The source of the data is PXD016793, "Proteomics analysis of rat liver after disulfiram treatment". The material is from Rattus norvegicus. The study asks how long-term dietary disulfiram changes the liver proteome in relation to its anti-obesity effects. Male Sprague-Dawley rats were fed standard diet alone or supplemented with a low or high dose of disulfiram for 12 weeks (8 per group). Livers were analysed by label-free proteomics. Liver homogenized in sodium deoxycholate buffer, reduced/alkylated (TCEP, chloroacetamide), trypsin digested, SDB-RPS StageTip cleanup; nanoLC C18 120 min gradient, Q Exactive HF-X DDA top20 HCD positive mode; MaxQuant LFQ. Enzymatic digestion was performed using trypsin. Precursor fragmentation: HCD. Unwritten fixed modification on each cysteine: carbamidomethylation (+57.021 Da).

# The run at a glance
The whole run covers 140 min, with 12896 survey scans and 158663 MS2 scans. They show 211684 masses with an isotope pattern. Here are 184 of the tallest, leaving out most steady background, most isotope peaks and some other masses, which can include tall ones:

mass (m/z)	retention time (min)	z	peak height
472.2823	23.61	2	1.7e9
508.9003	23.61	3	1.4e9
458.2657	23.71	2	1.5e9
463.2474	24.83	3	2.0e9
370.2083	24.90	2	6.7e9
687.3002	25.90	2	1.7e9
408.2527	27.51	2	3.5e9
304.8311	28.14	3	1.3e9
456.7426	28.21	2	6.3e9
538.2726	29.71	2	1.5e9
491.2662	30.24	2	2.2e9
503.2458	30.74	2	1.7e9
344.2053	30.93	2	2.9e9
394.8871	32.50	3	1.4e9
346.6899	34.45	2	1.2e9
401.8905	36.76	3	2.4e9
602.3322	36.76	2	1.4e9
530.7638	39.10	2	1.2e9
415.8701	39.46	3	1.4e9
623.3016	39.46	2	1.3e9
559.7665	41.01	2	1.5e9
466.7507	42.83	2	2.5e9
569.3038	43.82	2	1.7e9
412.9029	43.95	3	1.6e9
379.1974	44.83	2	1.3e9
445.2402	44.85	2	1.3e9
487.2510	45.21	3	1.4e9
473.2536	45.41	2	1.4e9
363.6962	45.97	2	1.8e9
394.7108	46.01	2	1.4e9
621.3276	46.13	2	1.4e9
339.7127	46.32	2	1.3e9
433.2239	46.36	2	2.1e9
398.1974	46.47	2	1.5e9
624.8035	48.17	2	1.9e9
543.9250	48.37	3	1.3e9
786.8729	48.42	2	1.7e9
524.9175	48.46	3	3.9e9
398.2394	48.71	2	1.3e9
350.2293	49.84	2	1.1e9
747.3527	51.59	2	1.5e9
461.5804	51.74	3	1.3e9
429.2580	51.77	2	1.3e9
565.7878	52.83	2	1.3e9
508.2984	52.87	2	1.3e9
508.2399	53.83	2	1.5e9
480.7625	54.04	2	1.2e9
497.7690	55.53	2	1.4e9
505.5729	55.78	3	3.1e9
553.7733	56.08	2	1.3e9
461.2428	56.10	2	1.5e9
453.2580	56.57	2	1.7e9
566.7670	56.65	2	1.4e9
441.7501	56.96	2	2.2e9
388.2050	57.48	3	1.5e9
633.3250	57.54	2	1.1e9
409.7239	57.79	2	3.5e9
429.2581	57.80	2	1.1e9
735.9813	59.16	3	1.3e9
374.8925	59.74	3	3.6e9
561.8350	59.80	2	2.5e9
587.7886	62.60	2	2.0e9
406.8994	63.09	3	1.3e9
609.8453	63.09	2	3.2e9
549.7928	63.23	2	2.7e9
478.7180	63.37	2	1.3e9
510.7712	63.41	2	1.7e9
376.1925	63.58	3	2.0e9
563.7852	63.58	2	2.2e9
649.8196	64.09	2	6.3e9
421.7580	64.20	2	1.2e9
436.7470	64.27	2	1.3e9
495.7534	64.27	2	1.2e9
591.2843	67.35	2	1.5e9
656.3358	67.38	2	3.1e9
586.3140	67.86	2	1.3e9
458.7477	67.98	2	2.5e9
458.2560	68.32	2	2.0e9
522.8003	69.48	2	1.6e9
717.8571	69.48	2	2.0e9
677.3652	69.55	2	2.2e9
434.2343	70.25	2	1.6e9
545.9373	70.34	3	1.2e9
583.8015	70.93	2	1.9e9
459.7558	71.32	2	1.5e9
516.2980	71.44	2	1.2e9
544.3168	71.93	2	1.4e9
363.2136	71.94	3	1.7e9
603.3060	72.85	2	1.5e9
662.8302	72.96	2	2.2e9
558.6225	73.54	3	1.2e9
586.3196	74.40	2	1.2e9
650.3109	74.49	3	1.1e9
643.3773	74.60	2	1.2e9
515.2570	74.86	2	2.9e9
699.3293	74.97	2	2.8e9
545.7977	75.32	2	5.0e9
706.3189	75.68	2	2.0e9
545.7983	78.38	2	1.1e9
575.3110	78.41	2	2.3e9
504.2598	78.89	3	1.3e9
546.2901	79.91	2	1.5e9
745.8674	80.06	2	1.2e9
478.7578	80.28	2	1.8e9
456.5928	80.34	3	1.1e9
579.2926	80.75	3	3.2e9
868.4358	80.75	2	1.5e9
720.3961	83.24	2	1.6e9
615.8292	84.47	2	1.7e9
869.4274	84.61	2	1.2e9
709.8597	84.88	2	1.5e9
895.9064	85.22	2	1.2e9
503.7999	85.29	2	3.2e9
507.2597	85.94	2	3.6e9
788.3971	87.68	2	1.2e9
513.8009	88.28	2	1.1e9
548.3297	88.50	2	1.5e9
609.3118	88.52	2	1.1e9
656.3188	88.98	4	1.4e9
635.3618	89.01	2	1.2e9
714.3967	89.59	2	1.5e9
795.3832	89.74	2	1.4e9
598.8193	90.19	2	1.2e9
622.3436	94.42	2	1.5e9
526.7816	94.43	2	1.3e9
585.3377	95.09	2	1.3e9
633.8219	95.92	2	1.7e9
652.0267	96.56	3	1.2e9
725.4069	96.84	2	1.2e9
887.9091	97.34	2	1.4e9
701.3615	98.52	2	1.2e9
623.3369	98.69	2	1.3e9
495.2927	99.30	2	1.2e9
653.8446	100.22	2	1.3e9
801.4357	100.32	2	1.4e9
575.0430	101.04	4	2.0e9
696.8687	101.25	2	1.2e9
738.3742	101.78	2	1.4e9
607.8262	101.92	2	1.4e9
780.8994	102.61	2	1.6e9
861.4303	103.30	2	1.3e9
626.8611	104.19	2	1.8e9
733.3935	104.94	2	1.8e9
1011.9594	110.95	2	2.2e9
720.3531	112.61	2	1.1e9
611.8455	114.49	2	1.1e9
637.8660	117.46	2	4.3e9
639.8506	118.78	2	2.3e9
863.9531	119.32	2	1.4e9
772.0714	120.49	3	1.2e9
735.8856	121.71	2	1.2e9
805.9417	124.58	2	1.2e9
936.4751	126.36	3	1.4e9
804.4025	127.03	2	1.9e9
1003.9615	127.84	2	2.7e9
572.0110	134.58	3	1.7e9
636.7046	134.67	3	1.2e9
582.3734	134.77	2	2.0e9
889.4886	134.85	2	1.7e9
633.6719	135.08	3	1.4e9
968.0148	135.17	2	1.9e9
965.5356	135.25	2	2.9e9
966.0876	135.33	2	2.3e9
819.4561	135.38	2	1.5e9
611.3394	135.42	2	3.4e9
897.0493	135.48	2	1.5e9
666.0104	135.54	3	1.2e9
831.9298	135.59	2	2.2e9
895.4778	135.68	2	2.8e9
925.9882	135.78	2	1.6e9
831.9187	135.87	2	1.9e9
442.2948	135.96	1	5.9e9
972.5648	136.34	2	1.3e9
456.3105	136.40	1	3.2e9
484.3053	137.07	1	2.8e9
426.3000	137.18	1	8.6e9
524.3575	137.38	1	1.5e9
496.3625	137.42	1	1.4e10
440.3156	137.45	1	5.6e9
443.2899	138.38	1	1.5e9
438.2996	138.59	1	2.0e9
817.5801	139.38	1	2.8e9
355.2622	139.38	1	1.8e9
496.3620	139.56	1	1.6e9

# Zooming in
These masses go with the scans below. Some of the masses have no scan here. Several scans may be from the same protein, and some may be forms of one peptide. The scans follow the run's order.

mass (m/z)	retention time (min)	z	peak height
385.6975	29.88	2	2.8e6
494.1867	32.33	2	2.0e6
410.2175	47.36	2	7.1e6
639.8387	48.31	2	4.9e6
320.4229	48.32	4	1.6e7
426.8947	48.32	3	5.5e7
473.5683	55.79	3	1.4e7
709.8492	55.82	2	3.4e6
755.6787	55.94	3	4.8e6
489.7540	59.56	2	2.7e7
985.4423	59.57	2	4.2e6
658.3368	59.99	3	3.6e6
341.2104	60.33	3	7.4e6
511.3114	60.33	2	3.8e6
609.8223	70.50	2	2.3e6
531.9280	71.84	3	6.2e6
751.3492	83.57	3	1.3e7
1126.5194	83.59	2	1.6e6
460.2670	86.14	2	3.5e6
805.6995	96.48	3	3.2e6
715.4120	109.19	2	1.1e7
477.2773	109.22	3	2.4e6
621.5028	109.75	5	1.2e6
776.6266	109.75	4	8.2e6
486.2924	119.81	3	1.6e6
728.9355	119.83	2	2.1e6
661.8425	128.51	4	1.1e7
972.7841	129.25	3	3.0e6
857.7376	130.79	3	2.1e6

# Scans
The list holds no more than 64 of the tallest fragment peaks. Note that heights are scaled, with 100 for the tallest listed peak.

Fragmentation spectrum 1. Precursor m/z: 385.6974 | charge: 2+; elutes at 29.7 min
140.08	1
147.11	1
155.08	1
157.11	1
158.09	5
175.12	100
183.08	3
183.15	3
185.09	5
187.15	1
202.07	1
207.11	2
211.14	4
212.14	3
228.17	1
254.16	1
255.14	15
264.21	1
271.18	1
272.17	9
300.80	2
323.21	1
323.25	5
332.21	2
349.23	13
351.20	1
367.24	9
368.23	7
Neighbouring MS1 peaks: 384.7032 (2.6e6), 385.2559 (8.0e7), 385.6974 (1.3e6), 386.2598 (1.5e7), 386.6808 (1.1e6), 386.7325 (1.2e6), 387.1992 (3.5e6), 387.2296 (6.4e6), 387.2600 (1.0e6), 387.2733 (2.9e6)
Peptide call: no reliable match

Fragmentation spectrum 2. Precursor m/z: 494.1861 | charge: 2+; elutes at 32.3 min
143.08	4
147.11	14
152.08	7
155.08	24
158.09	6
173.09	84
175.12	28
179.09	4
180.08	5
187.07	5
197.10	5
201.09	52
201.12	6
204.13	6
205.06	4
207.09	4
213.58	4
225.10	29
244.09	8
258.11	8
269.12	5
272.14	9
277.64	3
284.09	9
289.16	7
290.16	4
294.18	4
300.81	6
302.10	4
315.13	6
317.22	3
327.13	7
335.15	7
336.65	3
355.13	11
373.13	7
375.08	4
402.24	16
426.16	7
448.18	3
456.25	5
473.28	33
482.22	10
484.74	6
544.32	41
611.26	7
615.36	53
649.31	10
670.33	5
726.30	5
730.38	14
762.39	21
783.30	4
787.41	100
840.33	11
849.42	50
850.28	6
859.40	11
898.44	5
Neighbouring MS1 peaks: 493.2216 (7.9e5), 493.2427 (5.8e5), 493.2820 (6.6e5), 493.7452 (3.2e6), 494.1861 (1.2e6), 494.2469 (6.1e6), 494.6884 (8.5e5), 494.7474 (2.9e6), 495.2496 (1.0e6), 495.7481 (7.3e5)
Peptide call: M(+15.99)GGDEFCR, strong
From: Atlastin GTPase 2 (Atl2, A0ABK0L7Q4)
Fragment matches: 158.09 = y1-17, 175.12 = y1, 205.06 = b2, 335.15 = y2, 482.22 = y3, 611.26 = y4, 783.30 = y6, 840.33 = y7

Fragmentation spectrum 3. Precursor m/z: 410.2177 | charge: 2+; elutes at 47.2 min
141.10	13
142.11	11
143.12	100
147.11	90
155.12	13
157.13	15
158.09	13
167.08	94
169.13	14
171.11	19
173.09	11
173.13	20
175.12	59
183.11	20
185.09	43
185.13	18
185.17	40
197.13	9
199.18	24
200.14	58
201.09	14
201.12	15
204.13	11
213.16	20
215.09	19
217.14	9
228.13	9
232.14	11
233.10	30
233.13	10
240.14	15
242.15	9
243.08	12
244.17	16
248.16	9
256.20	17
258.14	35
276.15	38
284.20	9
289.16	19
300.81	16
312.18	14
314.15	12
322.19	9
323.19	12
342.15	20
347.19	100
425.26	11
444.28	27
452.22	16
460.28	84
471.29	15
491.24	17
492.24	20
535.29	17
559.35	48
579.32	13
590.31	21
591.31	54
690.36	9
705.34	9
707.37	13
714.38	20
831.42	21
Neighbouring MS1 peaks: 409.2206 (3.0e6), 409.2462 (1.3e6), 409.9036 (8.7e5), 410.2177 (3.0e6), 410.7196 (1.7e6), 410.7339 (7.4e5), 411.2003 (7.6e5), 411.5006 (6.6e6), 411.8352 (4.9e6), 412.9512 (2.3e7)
Peptide call: EMVLAEK, very strong
From: Dolichyl-diphosphooligosaccharide--protein glycosyltransferase subunit MAGT1 (rCG_38031, A6IV36)
Fragment matches: 147.11 = y1, 233.10 = a2, 243.08 = b2-18, 258.14 = y2-18, 276.15 = y2, 284.20 = internal VLA, 342.15 = b3-18, 347.19 = y3, 460.28 = y4, 559.35 = y5

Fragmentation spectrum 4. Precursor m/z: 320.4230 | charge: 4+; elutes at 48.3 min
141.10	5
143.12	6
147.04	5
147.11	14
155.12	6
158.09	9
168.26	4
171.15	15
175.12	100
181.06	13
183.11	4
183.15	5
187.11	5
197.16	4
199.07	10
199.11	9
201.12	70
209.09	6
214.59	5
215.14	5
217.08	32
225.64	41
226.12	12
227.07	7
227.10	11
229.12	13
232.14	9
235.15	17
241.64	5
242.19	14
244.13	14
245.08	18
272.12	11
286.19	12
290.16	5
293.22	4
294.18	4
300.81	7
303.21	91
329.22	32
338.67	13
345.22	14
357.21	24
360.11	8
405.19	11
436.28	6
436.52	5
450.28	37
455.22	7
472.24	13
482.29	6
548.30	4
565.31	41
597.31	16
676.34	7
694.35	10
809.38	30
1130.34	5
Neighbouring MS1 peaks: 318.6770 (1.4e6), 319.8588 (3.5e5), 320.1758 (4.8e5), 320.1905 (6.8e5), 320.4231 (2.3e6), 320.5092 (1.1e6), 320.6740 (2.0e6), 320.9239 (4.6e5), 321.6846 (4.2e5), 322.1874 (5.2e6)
Peptide call: LKDIDEDFKR, very strong
From: Atlastin GTPase 2 (Atl2, A0ABK0L7Q4)
Fragment matches: 158.09 = y1-17, 175.12 = y1, 201.12 = internal DI-28, 217.08 = internal DE-28, 225.64 = y3^2, 227.07 = internal DE-18, 229.12 = internal DI, 242.19 = b2, 244.13 = internal KD, 245.08 = internal DE, 286.19 = y2-17, 303.21 = y2, 329.22 = a3, 338.67 = y5-18^2, 357.21 = b3, 360.11 = internal DED, 405.19 = y6^2, 450.28 = y3, 472.24 = internal KDID, 565.31 = y4, 676.34 = y5-18, 694.35 = y5, 809.38 = y6

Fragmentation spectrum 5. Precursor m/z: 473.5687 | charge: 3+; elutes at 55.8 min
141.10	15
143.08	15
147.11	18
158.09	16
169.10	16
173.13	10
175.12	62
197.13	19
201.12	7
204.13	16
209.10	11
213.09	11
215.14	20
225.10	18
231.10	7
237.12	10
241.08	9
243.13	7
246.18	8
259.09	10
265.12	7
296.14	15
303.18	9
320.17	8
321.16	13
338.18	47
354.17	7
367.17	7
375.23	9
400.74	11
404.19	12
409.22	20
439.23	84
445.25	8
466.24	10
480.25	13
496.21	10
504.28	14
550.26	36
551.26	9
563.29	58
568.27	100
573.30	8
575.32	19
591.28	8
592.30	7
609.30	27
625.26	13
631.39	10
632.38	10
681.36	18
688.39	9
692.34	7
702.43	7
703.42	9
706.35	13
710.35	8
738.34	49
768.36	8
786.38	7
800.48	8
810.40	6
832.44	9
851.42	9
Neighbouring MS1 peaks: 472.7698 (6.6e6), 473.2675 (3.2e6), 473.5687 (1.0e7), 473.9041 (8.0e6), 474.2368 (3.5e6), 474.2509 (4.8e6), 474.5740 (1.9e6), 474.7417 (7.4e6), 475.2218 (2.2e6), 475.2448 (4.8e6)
Peptide call: ISHAAEELETYR, very strong
From: Melanoma inhibitory activity protein 2 (Mia2, A0A8I5ZSK4)
Fragment matches: 143.08 = internal AA, 158.09 = y1-17, 173.13 = a2, 175.12 = y1, 201.12 = b2, 209.10 = internal HA, 213.09 = internal ET-18, 215.14 = internal EL-28, 225.10 = internal SH, 231.10 = internal ET, 237.12 = internal TY-28, 241.08 = internal EE-18, 243.13 = internal EL, 259.09 = internal EE, 265.12 = internal TY, 296.14 = internal SHA, 320.17 = b3-18, 321.16 = y2-17, 338.18 = b3, 367.17 = internal SHAA, 409.22 = b4, 439.23 = y3, 480.25 = b5, 550.26 = y4-18, 568.27 = y4, 591.28 = b6-18, 609.30 = b6, 681.36 = y5, 710.35 = a7, 738.34 = b7, 810.40 = y6, 851.42 = b8

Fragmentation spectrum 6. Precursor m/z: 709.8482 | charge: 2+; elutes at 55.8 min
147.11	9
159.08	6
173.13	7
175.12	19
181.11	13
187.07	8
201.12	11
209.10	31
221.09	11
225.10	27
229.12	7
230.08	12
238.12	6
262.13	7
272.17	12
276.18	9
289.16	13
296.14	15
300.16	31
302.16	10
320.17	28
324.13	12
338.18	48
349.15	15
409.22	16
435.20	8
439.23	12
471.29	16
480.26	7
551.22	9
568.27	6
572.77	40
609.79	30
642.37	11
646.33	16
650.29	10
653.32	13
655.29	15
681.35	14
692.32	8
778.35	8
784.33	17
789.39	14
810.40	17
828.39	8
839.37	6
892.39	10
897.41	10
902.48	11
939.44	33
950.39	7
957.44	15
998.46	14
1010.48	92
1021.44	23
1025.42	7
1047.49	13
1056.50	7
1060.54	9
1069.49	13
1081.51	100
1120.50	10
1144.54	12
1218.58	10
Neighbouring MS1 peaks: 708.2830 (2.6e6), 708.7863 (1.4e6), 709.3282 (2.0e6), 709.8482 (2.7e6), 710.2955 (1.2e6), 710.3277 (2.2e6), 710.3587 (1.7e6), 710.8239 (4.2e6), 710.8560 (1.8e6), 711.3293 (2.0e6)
Same neutral mass as scan 5, at another charge and at about the same time. Shared peaks include scan 5's b3, b4, b5, y1, y3, y4, y5 and y6.
Peptide call: ISHAAEELETYR, very strong
From: Melanoma inhibitory activity protein 2 (Mia2, A0A8I5ZSK4)
Fragment matches: 173.13 = a2, 175.12 = y1, 181.11 = internal HA-28, 201.12 = b2, 209.10 = internal HA, 225.10 = internal SH, 296.14 = internal SHA, 320.17 = b3-18, 338.18 = b3, 409.22 = b4, 439.23 = y3, 480.26 = b5, 568.27 = y4, 609.79 = y10^2, 653.32 = y11^2, 681.35 = y5, 810.40 = y6, 939.44 = y7, 1010.48 = y8, 1081.51 = b10, 1218.58 = y10
Probable co-eluting peptide: ADIVENQVM(+15.99)DNR/2 at m/z 710.33, with 187.07 = b2, 289.16 = y2, 300.16 = b3, 551.22 = y4, 650.29 = y5, 778.35 = y6, 892.39 = y7, 1021.44 = y8, 1120.50 = y9

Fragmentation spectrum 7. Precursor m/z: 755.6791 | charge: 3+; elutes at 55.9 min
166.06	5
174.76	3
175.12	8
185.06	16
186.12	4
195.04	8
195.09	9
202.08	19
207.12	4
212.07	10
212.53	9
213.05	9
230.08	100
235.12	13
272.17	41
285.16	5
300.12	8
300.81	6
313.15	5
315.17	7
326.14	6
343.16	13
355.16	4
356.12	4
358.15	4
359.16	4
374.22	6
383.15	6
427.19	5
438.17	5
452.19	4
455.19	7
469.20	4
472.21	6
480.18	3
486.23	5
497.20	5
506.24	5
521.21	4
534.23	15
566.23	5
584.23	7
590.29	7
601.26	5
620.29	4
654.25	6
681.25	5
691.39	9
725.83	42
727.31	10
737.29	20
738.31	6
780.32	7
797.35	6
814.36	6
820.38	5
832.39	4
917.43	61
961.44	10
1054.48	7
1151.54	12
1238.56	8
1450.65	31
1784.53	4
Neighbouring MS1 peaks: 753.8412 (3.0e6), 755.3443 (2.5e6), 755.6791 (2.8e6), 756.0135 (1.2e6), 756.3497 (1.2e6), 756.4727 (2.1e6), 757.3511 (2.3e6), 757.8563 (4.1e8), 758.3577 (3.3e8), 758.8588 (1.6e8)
Peptide call: DNLGNSNVPDSPHPTESEAAGR isolated at M+1, very strong
From: Melanoma inhibitory activity protein 2 (Mia2, A0A8I5ZSK4)
Fragment matches: 175.12 = y1, 202.08 = a2, 207.12 = internal PH-28, 212.07 = b2-18, 213.05 = b2-17, 230.08 = b2, 235.12 = internal PH, 285.16 = internal NLG, 300.12 = internal PDS, 315.17 = a3, 326.14 = b3-17, 343.16 = b3, 359.16 = internal SEAA, 374.22 = y4, 383.15 = b4-17, 486.23 = y5-17, 497.20 = b5-17, 534.23 = internal PDSPH, 584.23 = b6-17, 590.29 = y6, 601.26 = b6, 725.83 = y14^2, 797.35 = b8-17, 814.36 = b8, 820.38 = y8, 832.39 = y16^2, 917.43 = y9, 961.44 = y19^2, 1054.48 = y10, 1151.54 = y11, 1238.56 = y12, 1450.65 = y14

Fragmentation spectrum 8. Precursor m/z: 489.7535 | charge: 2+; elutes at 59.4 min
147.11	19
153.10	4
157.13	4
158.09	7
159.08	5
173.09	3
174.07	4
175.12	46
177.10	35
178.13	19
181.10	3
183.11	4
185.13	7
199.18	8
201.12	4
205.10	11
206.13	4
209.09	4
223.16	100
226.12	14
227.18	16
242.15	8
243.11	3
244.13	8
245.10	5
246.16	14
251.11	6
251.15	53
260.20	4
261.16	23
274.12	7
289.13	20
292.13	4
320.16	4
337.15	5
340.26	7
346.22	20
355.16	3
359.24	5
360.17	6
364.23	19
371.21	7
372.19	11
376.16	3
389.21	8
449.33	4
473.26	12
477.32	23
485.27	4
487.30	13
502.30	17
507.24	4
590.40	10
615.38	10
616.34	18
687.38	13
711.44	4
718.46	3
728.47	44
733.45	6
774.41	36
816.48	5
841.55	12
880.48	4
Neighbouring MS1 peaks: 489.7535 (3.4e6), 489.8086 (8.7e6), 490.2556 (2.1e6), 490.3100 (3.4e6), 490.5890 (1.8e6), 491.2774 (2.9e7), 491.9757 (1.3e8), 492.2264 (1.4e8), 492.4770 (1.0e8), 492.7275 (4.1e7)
Peptide call: GFSAEQIAR, very strong
From: Dolichyl-diphosphooligosaccharide--protein glycosyltransferase subunit MAGT1 (rCG_38031, A6IV36)
Fragment matches: 158.09 = y1-17, 175.12 = y1, 177.10 = a2, 205.10 = b2, 246.16 = y2, 274.12 = b3-18, 292.13 = b3, 359.24 = y3, 487.30 = y4, 616.34 = y5, 687.38 = y6, 774.41 = y7

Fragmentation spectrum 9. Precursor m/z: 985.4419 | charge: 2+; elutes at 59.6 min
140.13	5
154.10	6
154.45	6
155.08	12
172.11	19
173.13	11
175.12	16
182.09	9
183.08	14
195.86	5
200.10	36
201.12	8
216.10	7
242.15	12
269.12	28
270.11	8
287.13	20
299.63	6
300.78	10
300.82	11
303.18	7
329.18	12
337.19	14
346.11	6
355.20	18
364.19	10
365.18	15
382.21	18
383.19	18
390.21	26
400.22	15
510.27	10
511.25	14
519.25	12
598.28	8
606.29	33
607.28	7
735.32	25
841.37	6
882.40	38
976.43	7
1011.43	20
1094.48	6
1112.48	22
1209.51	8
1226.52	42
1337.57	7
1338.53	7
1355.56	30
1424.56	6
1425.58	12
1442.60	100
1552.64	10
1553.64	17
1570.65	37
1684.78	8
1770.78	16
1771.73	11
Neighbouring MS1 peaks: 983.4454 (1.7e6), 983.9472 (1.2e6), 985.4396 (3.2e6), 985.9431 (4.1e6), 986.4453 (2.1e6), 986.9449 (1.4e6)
Peptide call: QASLQSENTEFESESQR, very strong
From: Melanoma inhibitory activity protein 2 (Mia2, A0A8I5ZSK4)
Fragment matches: 172.11 = a2, 173.13 = internal SL-28, 175.12 = y1, 182.09 = b2-18, 183.08 = b2-17, 200.10 = b2, 201.12 = internal SL, 216.10 = internal QS, 242.15 = internal LQ, 269.12 = b3-18, 270.11 = b3-17, 287.13 = b3, 303.18 = y2, 329.18 = internal SLQ, 382.21 = b4-18, 383.19 = b4-17, 390.21 = y3, 400.22 = b4, 510.27 = b5-18, 511.25 = b5-17, 519.25 = y4, 598.28 = b6-17, 606.29 = y5, 735.32 = y6, 841.37 = b8-17, 882.40 = y7, 976.43 = p-18^2, 1011.43 = y8, 1094.48 = y9-18, 1112.48 = y9, 1209.51 = y10-17, 1226.52 = y10, 1337.57 = y11-18, 1338.53 = y11-17, 1355.56 = y11, 1425.58 = y12-17, 1442.60 = y12, 1552.64 = y13-18, 1553.64 = y13-17, 1570.65 = y13, 1770.78 = y15

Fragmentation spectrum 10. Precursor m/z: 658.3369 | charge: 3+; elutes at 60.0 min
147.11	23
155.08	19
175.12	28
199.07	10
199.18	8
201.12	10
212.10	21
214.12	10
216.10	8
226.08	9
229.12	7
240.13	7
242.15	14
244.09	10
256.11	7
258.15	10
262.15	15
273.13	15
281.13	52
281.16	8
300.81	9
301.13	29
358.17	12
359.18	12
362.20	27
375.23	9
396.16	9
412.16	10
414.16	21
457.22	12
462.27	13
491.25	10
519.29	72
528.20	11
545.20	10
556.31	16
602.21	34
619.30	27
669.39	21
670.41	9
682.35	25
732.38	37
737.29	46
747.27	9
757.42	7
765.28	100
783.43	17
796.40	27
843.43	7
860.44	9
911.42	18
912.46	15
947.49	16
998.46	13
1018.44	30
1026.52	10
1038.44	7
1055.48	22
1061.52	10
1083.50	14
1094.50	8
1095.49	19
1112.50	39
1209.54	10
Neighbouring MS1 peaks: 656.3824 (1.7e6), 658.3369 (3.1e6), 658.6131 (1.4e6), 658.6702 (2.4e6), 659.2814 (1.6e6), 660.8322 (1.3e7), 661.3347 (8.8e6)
Peptide call: GAIKDALNENSQLQESQK, very strong
From: Melanoma inhibitory activity protein 2 (Mia2, A0A8I5ZSK4)
Fragment matches: 147.11 = y1, 242.15 = b3, 258.15 = y2-17, 362.20 = y3, 491.25 = y4, 556.31 = b6, 619.30 = y5, 669.39 = b7, 732.38 = y6, 783.43 = b8, 843.43 = y7-17, 860.44 = y7, 947.49 = y8, 1026.52 = b10, 1061.52 = y9

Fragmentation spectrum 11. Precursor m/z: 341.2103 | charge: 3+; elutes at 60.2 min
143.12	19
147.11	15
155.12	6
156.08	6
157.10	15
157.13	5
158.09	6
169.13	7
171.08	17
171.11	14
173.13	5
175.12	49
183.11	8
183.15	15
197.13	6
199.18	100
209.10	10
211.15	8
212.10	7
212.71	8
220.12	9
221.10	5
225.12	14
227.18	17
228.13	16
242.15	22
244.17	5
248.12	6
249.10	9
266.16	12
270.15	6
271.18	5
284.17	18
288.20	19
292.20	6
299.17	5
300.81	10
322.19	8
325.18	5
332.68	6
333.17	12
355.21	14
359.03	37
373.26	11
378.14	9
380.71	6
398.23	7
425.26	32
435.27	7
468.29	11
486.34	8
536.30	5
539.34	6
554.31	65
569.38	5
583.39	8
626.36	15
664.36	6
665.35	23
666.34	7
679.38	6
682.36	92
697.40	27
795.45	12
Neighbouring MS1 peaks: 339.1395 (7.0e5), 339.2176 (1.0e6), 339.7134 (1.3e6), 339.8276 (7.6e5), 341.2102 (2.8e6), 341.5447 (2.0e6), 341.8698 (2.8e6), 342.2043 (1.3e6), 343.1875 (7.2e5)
Peptide call: ILLQEHIR, very strong
From: Atlastin GTPase 2 (Atl2, A0ABK0L7Q4)
Fragment matches: 158.09 = y1-17, 175.12 = y1, 199.18 = a2, 227.18 = b2, 242.15 = internal LQ, 271.18 = y2-17, 288.20 = y2, 332.68 = y5-18^2, 333.17 = y5-17^2, 398.23 = y6^2, 425.26 = y3, 554.31 = y4, 664.36 = y5-18, 682.36 = y5, 795.45 = y6

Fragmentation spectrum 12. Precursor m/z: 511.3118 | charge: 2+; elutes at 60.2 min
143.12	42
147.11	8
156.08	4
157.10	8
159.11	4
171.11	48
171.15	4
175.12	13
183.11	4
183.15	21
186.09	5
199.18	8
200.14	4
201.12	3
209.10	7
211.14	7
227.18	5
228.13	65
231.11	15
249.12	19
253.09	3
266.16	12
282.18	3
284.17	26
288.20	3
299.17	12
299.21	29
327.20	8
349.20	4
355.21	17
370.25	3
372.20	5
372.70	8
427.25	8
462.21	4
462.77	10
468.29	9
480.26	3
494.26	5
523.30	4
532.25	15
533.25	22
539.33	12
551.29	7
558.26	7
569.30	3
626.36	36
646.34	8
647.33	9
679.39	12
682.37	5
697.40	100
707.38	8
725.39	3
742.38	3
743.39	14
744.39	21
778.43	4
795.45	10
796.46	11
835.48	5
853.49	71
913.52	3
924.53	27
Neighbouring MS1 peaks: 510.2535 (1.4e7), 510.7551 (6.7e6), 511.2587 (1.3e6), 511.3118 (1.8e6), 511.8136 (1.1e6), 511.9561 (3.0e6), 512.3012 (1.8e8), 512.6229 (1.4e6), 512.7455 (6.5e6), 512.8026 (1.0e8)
Same neutral mass as scan 11, at another charge and at about the same time. The peaks in common include that scan's b2, y1, y2, y5 and y6.
Peptide call: ILLQEHIR, strong
From: Atlastin GTPase 2 (Atl2, A0ABK0L7Q4)
Fragment matches: 175.12 = y1, 199.18 = a2, 227.18 = b2, 288.20 = y2, 682.37 = y5, 778.43 = y6-17, 795.45 = y6

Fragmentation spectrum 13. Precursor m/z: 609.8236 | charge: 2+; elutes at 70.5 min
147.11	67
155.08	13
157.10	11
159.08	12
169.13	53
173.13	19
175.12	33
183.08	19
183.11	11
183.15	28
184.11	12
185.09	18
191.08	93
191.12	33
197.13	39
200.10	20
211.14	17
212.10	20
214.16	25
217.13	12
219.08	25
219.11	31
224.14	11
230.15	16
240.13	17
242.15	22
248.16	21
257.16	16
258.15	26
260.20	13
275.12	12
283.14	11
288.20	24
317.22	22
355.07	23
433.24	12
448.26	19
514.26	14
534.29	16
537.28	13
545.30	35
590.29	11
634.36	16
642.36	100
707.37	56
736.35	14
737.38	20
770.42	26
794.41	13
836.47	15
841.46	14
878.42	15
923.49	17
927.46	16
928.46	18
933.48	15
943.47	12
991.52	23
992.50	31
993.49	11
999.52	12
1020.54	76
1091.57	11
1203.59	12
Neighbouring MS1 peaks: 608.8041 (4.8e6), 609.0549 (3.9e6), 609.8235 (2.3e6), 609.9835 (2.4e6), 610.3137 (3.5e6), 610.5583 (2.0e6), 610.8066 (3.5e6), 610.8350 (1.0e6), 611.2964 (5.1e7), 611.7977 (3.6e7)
Peptide call: FAGTAGAPPPGFK isolated at M+1, strong
Fragment matches: 147.11 = y1, 191.12 = a2, 200.10 = internal AGA, 219.11 = b2, 448.26 = y4, 545.30 = y5, 642.36 = y6, 770.42 = y8, 841.46 = y9, 999.52 = y11

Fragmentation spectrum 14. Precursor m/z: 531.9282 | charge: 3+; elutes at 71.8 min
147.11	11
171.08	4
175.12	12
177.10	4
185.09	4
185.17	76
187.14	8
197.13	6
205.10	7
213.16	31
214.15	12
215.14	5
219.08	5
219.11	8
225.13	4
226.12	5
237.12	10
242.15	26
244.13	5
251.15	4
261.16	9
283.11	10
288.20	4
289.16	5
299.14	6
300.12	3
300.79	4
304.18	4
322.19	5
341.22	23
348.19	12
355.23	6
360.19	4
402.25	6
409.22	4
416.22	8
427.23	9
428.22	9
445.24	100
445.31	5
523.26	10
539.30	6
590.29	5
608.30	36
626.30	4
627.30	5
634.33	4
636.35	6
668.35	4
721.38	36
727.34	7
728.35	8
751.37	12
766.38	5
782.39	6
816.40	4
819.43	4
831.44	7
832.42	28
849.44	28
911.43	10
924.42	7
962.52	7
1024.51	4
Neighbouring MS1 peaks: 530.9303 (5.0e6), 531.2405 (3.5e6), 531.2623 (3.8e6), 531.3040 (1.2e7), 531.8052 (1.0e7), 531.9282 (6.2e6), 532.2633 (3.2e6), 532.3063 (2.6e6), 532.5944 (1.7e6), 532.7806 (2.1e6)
Peptide call: FGTYTLENEHLNR, strong
From: Vesicle transport through interaction with t-SNAREs homolog 1B (Vti1b, P58200)
Fragment matches: 175.12 = y1, 177.10 = a2, 205.10 = b2, 289.16 = y2, 402.25 = y3, 539.30 = y4, 668.35 = y5, 782.39 = y6, 911.43 = y7, 1024.51 = y8
Probable co-eluting peptide: HLAPGGTMVTYGGMAK/3 at m/z 530.93, with 147.11 = y1, 251.15 = b2, 322.19 = b3, 626.30 = y6, 634.33 = b7, 727.34 = y7

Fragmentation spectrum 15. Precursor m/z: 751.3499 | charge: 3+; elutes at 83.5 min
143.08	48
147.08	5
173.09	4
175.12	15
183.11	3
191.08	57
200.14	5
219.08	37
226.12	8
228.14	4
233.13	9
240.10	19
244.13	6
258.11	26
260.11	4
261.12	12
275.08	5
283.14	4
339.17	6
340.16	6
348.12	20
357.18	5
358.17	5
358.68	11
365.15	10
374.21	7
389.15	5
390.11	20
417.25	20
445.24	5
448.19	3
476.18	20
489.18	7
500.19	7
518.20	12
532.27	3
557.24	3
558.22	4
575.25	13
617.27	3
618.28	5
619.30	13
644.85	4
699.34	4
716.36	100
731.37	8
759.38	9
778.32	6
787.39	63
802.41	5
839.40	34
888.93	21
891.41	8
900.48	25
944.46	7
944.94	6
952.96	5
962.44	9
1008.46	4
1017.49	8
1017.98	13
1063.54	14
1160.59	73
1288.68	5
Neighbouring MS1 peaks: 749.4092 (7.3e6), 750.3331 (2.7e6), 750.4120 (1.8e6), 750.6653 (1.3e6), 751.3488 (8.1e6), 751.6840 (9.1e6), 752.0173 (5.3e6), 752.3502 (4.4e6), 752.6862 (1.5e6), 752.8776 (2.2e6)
Peptide call: SMEQVCGGDKPYIAPSDLER, very strong
From: Atlastin GTPase 2 (Atl2, A0ABK0L7Q4)
Fragment matches: 175.12 = y1, 191.08 = a2, 200.14 = internal QV-28, 219.08 = b2, 228.14 = internal QV, 233.13 = internal PY-28, 240.10 = internal EQ-18, 244.13 = internal DK, 258.11 = internal EQ, 260.11 = internal VC, 261.12 = internal PY, 275.08 = internal CGG, 339.17 = internal EQV-18, 348.12 = b3, 357.18 = internal EQV, 358.17 = internal GGDK, 358.68 = y6^2, 374.21 = internal PYI, 389.15 = internal MEQ, 390.11 = internal CGGD, 417.25 = y3, 445.24 = internal PYIA, 448.19 = a4, 476.18 = b4, 532.27 = y4, 557.24 = b5-18, 558.22 = b5-17, 575.25 = b5, 619.30 = y5, 644.85 = y11^2, 699.34 = y6-17, 716.36 = y6, 759.38 = y14^2, 787.39 = y7, 839.40 = y15^2, 888.93 = y16^2, 900.48 = y8, 944.46 = y17-17^2, 952.96 = y17^2, 1017.49 = y18^2, 1063.54 = y9, 1160.59 = y10, 1288.68 = y11

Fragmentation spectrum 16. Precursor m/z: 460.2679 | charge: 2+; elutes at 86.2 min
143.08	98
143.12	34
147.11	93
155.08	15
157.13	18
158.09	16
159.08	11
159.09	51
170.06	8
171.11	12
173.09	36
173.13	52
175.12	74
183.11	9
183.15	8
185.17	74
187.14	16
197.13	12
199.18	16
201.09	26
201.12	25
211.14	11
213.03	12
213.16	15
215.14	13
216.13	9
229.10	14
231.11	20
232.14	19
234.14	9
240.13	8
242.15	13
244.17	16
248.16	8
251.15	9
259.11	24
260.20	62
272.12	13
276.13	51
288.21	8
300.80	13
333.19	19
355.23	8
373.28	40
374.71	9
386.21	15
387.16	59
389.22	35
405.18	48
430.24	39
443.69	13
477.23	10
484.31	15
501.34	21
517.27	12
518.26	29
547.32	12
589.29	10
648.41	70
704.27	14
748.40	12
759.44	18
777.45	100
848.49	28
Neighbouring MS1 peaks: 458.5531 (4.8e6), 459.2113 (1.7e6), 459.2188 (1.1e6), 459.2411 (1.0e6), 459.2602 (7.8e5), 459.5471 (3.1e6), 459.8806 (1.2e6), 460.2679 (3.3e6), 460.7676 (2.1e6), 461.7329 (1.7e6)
Peptide call: AAEFQLLK, very strong
From: Melanoma inhibitory activity protein 2 (Mia2, A0A8I5ZSK4)
Fragment matches: 143.08 = b2, 147.11 = y1, 260.20 = y2, 272.12 = b3, 355.23 = internal QLL, 373.28 = y3, 387.16 = internal EFQ-18, 389.22 = internal FQL, 405.18 = internal EFQ, 484.31 = y4-17, 501.34 = y4, 518.26 = internal EFQL, 648.41 = y5, 759.44 = y6-18, 777.45 = y6, 848.49 = y7

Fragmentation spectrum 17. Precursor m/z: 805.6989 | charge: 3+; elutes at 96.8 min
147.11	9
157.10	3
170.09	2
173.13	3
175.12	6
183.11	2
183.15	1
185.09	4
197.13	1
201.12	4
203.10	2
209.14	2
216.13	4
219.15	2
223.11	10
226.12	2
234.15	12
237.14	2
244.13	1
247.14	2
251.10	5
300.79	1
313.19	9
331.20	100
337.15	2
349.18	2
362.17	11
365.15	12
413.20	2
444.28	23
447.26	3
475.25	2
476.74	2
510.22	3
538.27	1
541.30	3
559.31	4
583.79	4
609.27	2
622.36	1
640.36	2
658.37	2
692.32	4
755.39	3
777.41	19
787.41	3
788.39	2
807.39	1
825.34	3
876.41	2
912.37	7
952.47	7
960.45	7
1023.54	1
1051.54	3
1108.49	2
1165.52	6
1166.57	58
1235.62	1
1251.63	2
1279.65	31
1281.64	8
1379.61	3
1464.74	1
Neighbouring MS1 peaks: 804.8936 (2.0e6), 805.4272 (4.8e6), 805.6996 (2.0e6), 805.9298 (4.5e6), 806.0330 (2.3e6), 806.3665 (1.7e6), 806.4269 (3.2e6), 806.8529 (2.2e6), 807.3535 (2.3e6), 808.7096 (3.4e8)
Peptide call: SYNMPSLDKVDGPVSSEMESSR, strong
From: Melanoma inhibitory activity protein 2 (Mia2, A0A8I5ZSK4)
Fragment matches: 175.12 = y1, 223.11 = a2, 251.10 = b2, 337.15 = a3, 349.18 = y3, 365.15 = b3, 609.27 = y5, 825.34 = y7, 912.37 = y8, 960.45 = y18^2, 1108.49 = y10, 1165.52 = y11, 1379.61 = y13

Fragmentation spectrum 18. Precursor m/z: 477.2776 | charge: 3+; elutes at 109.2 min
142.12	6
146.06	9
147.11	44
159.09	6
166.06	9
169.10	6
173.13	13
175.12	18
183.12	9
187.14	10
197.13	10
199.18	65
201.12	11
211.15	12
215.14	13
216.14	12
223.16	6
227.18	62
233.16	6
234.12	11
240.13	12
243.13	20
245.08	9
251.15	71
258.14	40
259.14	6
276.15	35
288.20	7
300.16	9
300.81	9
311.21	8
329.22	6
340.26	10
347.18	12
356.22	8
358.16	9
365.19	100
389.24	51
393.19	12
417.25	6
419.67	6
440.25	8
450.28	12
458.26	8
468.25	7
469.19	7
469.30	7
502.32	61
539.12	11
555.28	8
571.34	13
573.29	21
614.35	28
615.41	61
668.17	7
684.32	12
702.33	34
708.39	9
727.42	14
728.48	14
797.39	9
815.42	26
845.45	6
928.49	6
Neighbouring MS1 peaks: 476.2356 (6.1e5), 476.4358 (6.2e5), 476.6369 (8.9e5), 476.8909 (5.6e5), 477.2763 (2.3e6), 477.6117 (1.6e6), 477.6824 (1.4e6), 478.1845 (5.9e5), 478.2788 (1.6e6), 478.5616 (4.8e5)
Peptide call: SKLEDEILLLEK, very strong
From: Melanoma inhibitory activity protein 2 (Mia2, A0A8I5ZSK4)
Fragment matches: 147.11 = y1, 216.14 = b2, 258.14 = y2-18, 276.15 = y2, 311.21 = b3-18, 329.22 = b3, 340.26 = internal ILL, 356.22 = internal EIL, 358.16 = internal LED, 389.24 = y3, 440.25 = b4-18, 458.26 = b4, 502.32 = y4, 555.28 = b5-18, 573.29 = b5, 615.41 = y5, 684.32 = b6-18, 702.33 = b6, 728.48 = y6, 797.39 = b7-18, 815.42 = b7, 928.49 = b8

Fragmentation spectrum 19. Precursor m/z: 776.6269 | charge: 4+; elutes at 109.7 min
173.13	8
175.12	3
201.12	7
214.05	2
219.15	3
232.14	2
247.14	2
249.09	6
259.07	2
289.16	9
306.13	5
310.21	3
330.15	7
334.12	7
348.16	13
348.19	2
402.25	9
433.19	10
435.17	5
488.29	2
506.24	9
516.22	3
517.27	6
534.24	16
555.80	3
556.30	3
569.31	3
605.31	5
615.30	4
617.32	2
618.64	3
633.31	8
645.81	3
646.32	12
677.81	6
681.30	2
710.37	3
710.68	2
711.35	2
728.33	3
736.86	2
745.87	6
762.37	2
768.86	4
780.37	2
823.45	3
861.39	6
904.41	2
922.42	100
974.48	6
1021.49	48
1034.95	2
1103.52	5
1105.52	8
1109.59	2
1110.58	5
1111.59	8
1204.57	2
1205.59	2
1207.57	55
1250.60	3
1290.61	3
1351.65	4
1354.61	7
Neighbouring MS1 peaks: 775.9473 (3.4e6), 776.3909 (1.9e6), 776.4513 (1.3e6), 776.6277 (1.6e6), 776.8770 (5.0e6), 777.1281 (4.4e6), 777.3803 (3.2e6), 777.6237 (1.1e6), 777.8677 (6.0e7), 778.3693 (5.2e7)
Peptide call: KPCPVQIVLAHEDDHNFELDEEALER, strong
From: Atlastin GTPase 2 (Atl2, A0ABK0L7Q4)
Fragment matches: 175.12 = y1, 617.32 = y5, 618.64 = b16^3, 710.37 = b6, 710.68 = b18^3, 823.45 = b7, 861.39 = y7, 974.48 = y8, 1034.95 = y17^2, 1103.52 = y9, 1250.60 = y10

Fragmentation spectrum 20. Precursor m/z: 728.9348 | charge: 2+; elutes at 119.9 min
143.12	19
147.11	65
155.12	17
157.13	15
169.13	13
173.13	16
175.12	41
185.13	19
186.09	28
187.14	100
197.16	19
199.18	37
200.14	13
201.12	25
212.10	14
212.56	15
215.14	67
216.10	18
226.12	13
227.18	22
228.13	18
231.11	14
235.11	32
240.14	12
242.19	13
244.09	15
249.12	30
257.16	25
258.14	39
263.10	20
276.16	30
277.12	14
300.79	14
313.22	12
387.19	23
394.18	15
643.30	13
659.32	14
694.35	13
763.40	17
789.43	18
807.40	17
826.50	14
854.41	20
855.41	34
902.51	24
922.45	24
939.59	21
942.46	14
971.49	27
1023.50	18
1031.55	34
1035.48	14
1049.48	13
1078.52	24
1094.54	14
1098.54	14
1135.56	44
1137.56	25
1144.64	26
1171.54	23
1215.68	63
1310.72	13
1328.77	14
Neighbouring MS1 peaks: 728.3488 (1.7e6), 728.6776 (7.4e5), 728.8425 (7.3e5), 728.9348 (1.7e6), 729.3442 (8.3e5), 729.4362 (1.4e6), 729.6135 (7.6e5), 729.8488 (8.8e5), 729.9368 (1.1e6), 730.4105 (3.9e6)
Peptide call: KLALELSALIEEK, very strong
From: Melanoma inhibitory activity protein 2 (Mia2, A0A8I5ZSK4)
Fragment matches: 147.11 = y1, 242.19 = b2, 258.14 = y2-18, 276.16 = y2, 313.22 = b3, 387.19 = y3-18, 789.43 = y7, 826.50 = b8, 902.51 = y8, 939.59 = b9, 1031.55 = y9, 1144.64 = y10, 1215.68 = y11, 1328.77 = y12

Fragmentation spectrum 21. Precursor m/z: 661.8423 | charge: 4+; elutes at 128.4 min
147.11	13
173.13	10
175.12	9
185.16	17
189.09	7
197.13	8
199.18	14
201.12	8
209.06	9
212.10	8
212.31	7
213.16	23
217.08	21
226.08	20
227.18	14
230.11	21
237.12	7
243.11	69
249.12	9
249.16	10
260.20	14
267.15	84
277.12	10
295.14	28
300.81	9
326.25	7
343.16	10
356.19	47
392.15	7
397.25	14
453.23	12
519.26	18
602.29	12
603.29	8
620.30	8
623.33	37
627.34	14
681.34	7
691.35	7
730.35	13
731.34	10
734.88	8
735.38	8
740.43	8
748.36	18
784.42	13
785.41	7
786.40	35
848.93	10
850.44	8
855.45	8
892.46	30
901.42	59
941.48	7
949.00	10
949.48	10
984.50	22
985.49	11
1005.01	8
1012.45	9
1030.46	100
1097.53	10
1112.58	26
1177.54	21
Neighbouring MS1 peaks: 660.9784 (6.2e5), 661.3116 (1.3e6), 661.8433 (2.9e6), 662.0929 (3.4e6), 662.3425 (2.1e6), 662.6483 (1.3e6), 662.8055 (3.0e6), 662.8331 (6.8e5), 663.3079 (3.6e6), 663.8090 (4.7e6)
Peptide call: NQIYTQLSEVDQIKEDLTEHIK, very strong
From: Melanoma inhibitory activity protein 2 (Mia2, A0A8I5ZSK4)
Fragment matches: 147.11 = y1, 226.08 = b2-17, 243.11 = b2, 260.20 = y2, 343.16 = internal VDQ, 356.19 = b3, 397.25 = y3, 519.26 = b4, 602.29 = b5-18, 603.29 = b5-17, 620.30 = b5, 627.34 = y5, 730.35 = b6-18, 731.34 = b6-17, 734.88 = y12^2, 735.38 = y12^2 isotope, 740.43 = y6, 748.36 = b6, 784.42 = y13^2, 848.93 = y14^2, 855.45 = y7, 892.46 = y15^2, 949.00 = y16^2, 984.50 = y8, 1112.58 = y9

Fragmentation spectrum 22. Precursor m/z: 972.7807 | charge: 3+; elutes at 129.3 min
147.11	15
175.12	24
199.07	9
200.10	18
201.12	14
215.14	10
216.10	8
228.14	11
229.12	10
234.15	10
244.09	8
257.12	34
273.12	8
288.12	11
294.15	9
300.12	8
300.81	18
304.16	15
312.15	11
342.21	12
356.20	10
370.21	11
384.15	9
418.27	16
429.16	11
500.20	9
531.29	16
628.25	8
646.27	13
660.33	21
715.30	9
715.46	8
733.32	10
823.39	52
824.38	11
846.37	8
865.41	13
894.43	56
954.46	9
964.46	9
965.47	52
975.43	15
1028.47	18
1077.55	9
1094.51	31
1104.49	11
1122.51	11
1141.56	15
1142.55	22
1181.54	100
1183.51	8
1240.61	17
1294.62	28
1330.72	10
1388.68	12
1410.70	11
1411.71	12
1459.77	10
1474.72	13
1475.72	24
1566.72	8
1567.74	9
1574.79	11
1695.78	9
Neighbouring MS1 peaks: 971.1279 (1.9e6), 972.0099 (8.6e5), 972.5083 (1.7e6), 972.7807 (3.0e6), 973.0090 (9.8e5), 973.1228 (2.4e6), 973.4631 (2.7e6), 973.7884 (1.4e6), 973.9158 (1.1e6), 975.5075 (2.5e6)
Peptide call: ESTEAQSLEFVEGSQISEAAYENLER, very strong
From: Melanoma inhibitory activity protein 2 (Mia2, A0A8I5ZSK4)
Fragment matches: 175.12 = y1, 199.07 = b2-18, 201.12 = internal SL, 216.10 = internal QS, 228.14 = internal NL, 229.12 = internal VE, 244.09 = internal EN, 273.12 = internal GSQ, 288.12 = internal SEA, 300.12 = b3-18, 304.16 = y2, 429.16 = b4-18, 500.20 = b5-18, 531.29 = y4, 628.25 = b6-18, 646.27 = b6, 660.33 = y5, 823.39 = y6, 846.37 = b8, 894.43 = y7, 965.47 = y8, 975.43 = b9, 1094.51 = y9, 1104.49 = b10-18, 1181.54 = y10, 1294.62 = y11, 1566.72 = y14, 1695.78 = y15
Probable co-eluting peptide: AQGLVSFVIYSQDQIM(+15.99)K/2 at m/z 972.00, with 147.11 = y1, 200.10 = b2, 257.12 = b3, 294.15 = y2, 370.21 = b4, 865.41 = y7, 1028.47 = y8, 1141.56 = y9, 1474.72 = y12

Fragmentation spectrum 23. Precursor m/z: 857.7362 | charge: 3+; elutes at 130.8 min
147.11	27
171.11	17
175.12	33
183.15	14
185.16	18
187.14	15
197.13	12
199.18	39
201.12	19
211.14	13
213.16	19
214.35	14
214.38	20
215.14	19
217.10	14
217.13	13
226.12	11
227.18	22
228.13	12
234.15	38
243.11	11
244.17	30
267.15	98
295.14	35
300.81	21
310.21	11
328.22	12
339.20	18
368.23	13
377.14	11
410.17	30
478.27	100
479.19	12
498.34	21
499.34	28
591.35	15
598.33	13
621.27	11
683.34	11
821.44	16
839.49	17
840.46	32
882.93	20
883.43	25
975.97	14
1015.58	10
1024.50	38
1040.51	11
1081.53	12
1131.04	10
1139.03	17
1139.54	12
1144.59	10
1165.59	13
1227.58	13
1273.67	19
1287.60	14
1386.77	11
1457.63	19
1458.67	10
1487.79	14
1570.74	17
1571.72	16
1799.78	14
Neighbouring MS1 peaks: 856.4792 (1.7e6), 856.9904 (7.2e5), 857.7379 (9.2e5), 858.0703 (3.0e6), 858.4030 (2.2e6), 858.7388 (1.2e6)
Peptide call: FFDNPWGFQNRPEDTELPFSK, very strong
From: Melanoma inhibitory activity protein 2 (Mia2, A0A8I5ZSK4)
Fragment matches: 147.11 = y1, 234.15 = y2, 267.15 = a2, 295.14 = b2, 377.14 = internal FDN, 410.17 = b3, 478.27 = y4, 591.35 = y5, 621.27 = b5, 821.44 = y7, 882.93 = y15^2, 883.43 = y15^2 isotope, 975.97 = y16^2, 1024.50 = y17^2, 1139.03 = y19^2

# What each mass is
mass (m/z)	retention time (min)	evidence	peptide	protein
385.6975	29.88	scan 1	unlabelled	-
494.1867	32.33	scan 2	M(+15.99)GGDEFCR	Atl2
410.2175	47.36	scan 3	EMVLAEK	Dolichyl-diphosphooligosaccharide--protein glycosyltransferase subunit MAGT1 (A6IV36)
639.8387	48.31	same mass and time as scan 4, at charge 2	LKDIDEDFKR	Atl2
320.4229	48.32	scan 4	LKDIDEDFKR	Atl2
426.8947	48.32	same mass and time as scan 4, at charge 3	LKDIDEDFKR	Atl2
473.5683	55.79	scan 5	ISHAAEELETYR	Mia2
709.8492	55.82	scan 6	ISHAAEELETYR	Mia2
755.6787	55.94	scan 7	DNLGNSNVPDSPHPTESEAAGR isolated at M+1	Mia2
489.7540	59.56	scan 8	GFSAEQIAR	Dolichyl-diphosphooligosaccharide--protein glycosyltransferase subunit MAGT1 (A6IV36)
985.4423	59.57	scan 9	QASLQSENTEFESESQR	Mia2
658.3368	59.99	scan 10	GAIKDALNENSQLQESQK	Mia2
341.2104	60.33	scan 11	ILLQEHIR	Atl2
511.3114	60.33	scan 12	ILLQEHIR	Atl2
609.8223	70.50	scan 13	FAGTAGAPPPGFK isolated at M+1	-
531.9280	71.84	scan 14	FGTYTLENEHLNR	Vti1b
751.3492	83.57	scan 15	SMEQVCGGDKPYIAPSDLER	Atl2
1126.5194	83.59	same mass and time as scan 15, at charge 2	SMEQVCGGDKPYIAPSDLER	Atl2
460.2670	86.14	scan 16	AAEFQLLK	Mia2
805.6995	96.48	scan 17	SYNMPSLDKVDGPVSSEMESSR	Mia2
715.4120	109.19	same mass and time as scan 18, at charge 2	SKLEDEILLLEK	Mia2
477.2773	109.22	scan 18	SKLEDEILLLEK	Mia2
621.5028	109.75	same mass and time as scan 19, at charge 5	KPCPVQIVLAHEDDHNFELDEEALER	Atl2
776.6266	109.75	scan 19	KPCPVQIVLAHEDDHNFELDEEALER	Atl2
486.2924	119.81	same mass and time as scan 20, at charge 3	KLALELSALIEEK	Mia2
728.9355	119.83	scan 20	KLALELSALIEEK	Mia2
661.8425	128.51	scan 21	NQIYTQLSEVDQIKEDLTEHIK	Mia2
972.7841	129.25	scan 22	ESTEAQSLEFVEGSQISEAAYENLER	Mia2
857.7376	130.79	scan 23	FFDNPWGFQNRPEDTELPFSK	Mia2

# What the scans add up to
- Scans 2, 4, 11, 12, 15 and 19: 5 peptides of Atlastin GTPase 2 (Atl2, A0ABK0L7Q4). These scans cover residues 57-90, 313-322, 397-416 and 435-442 of its 583 residues.
- Scans 3 and 8: 2 peptides of Dolichyl-diphosphooligosaccharide--protein glycosyltransferase subunit MAGT1 (rCG_38031, A6IV36). These scans cover residues 67-73 and 193-201 of its 368 residues.
- Scans 5, 6, 7, 9, 10, 16, 17, 18, 20, 21, 22 and 23: 11 peptides of Melanoma inhibitory activity protein 2 (Mia2, A0A8I5ZSK4). These scans cover residues 464-484, 587-594, 674-686, 715-740, 743-754, 810-827, 938-959, 965-981, 1025-1036, 1244-1265 and 1270-1291 of its 1405 residues.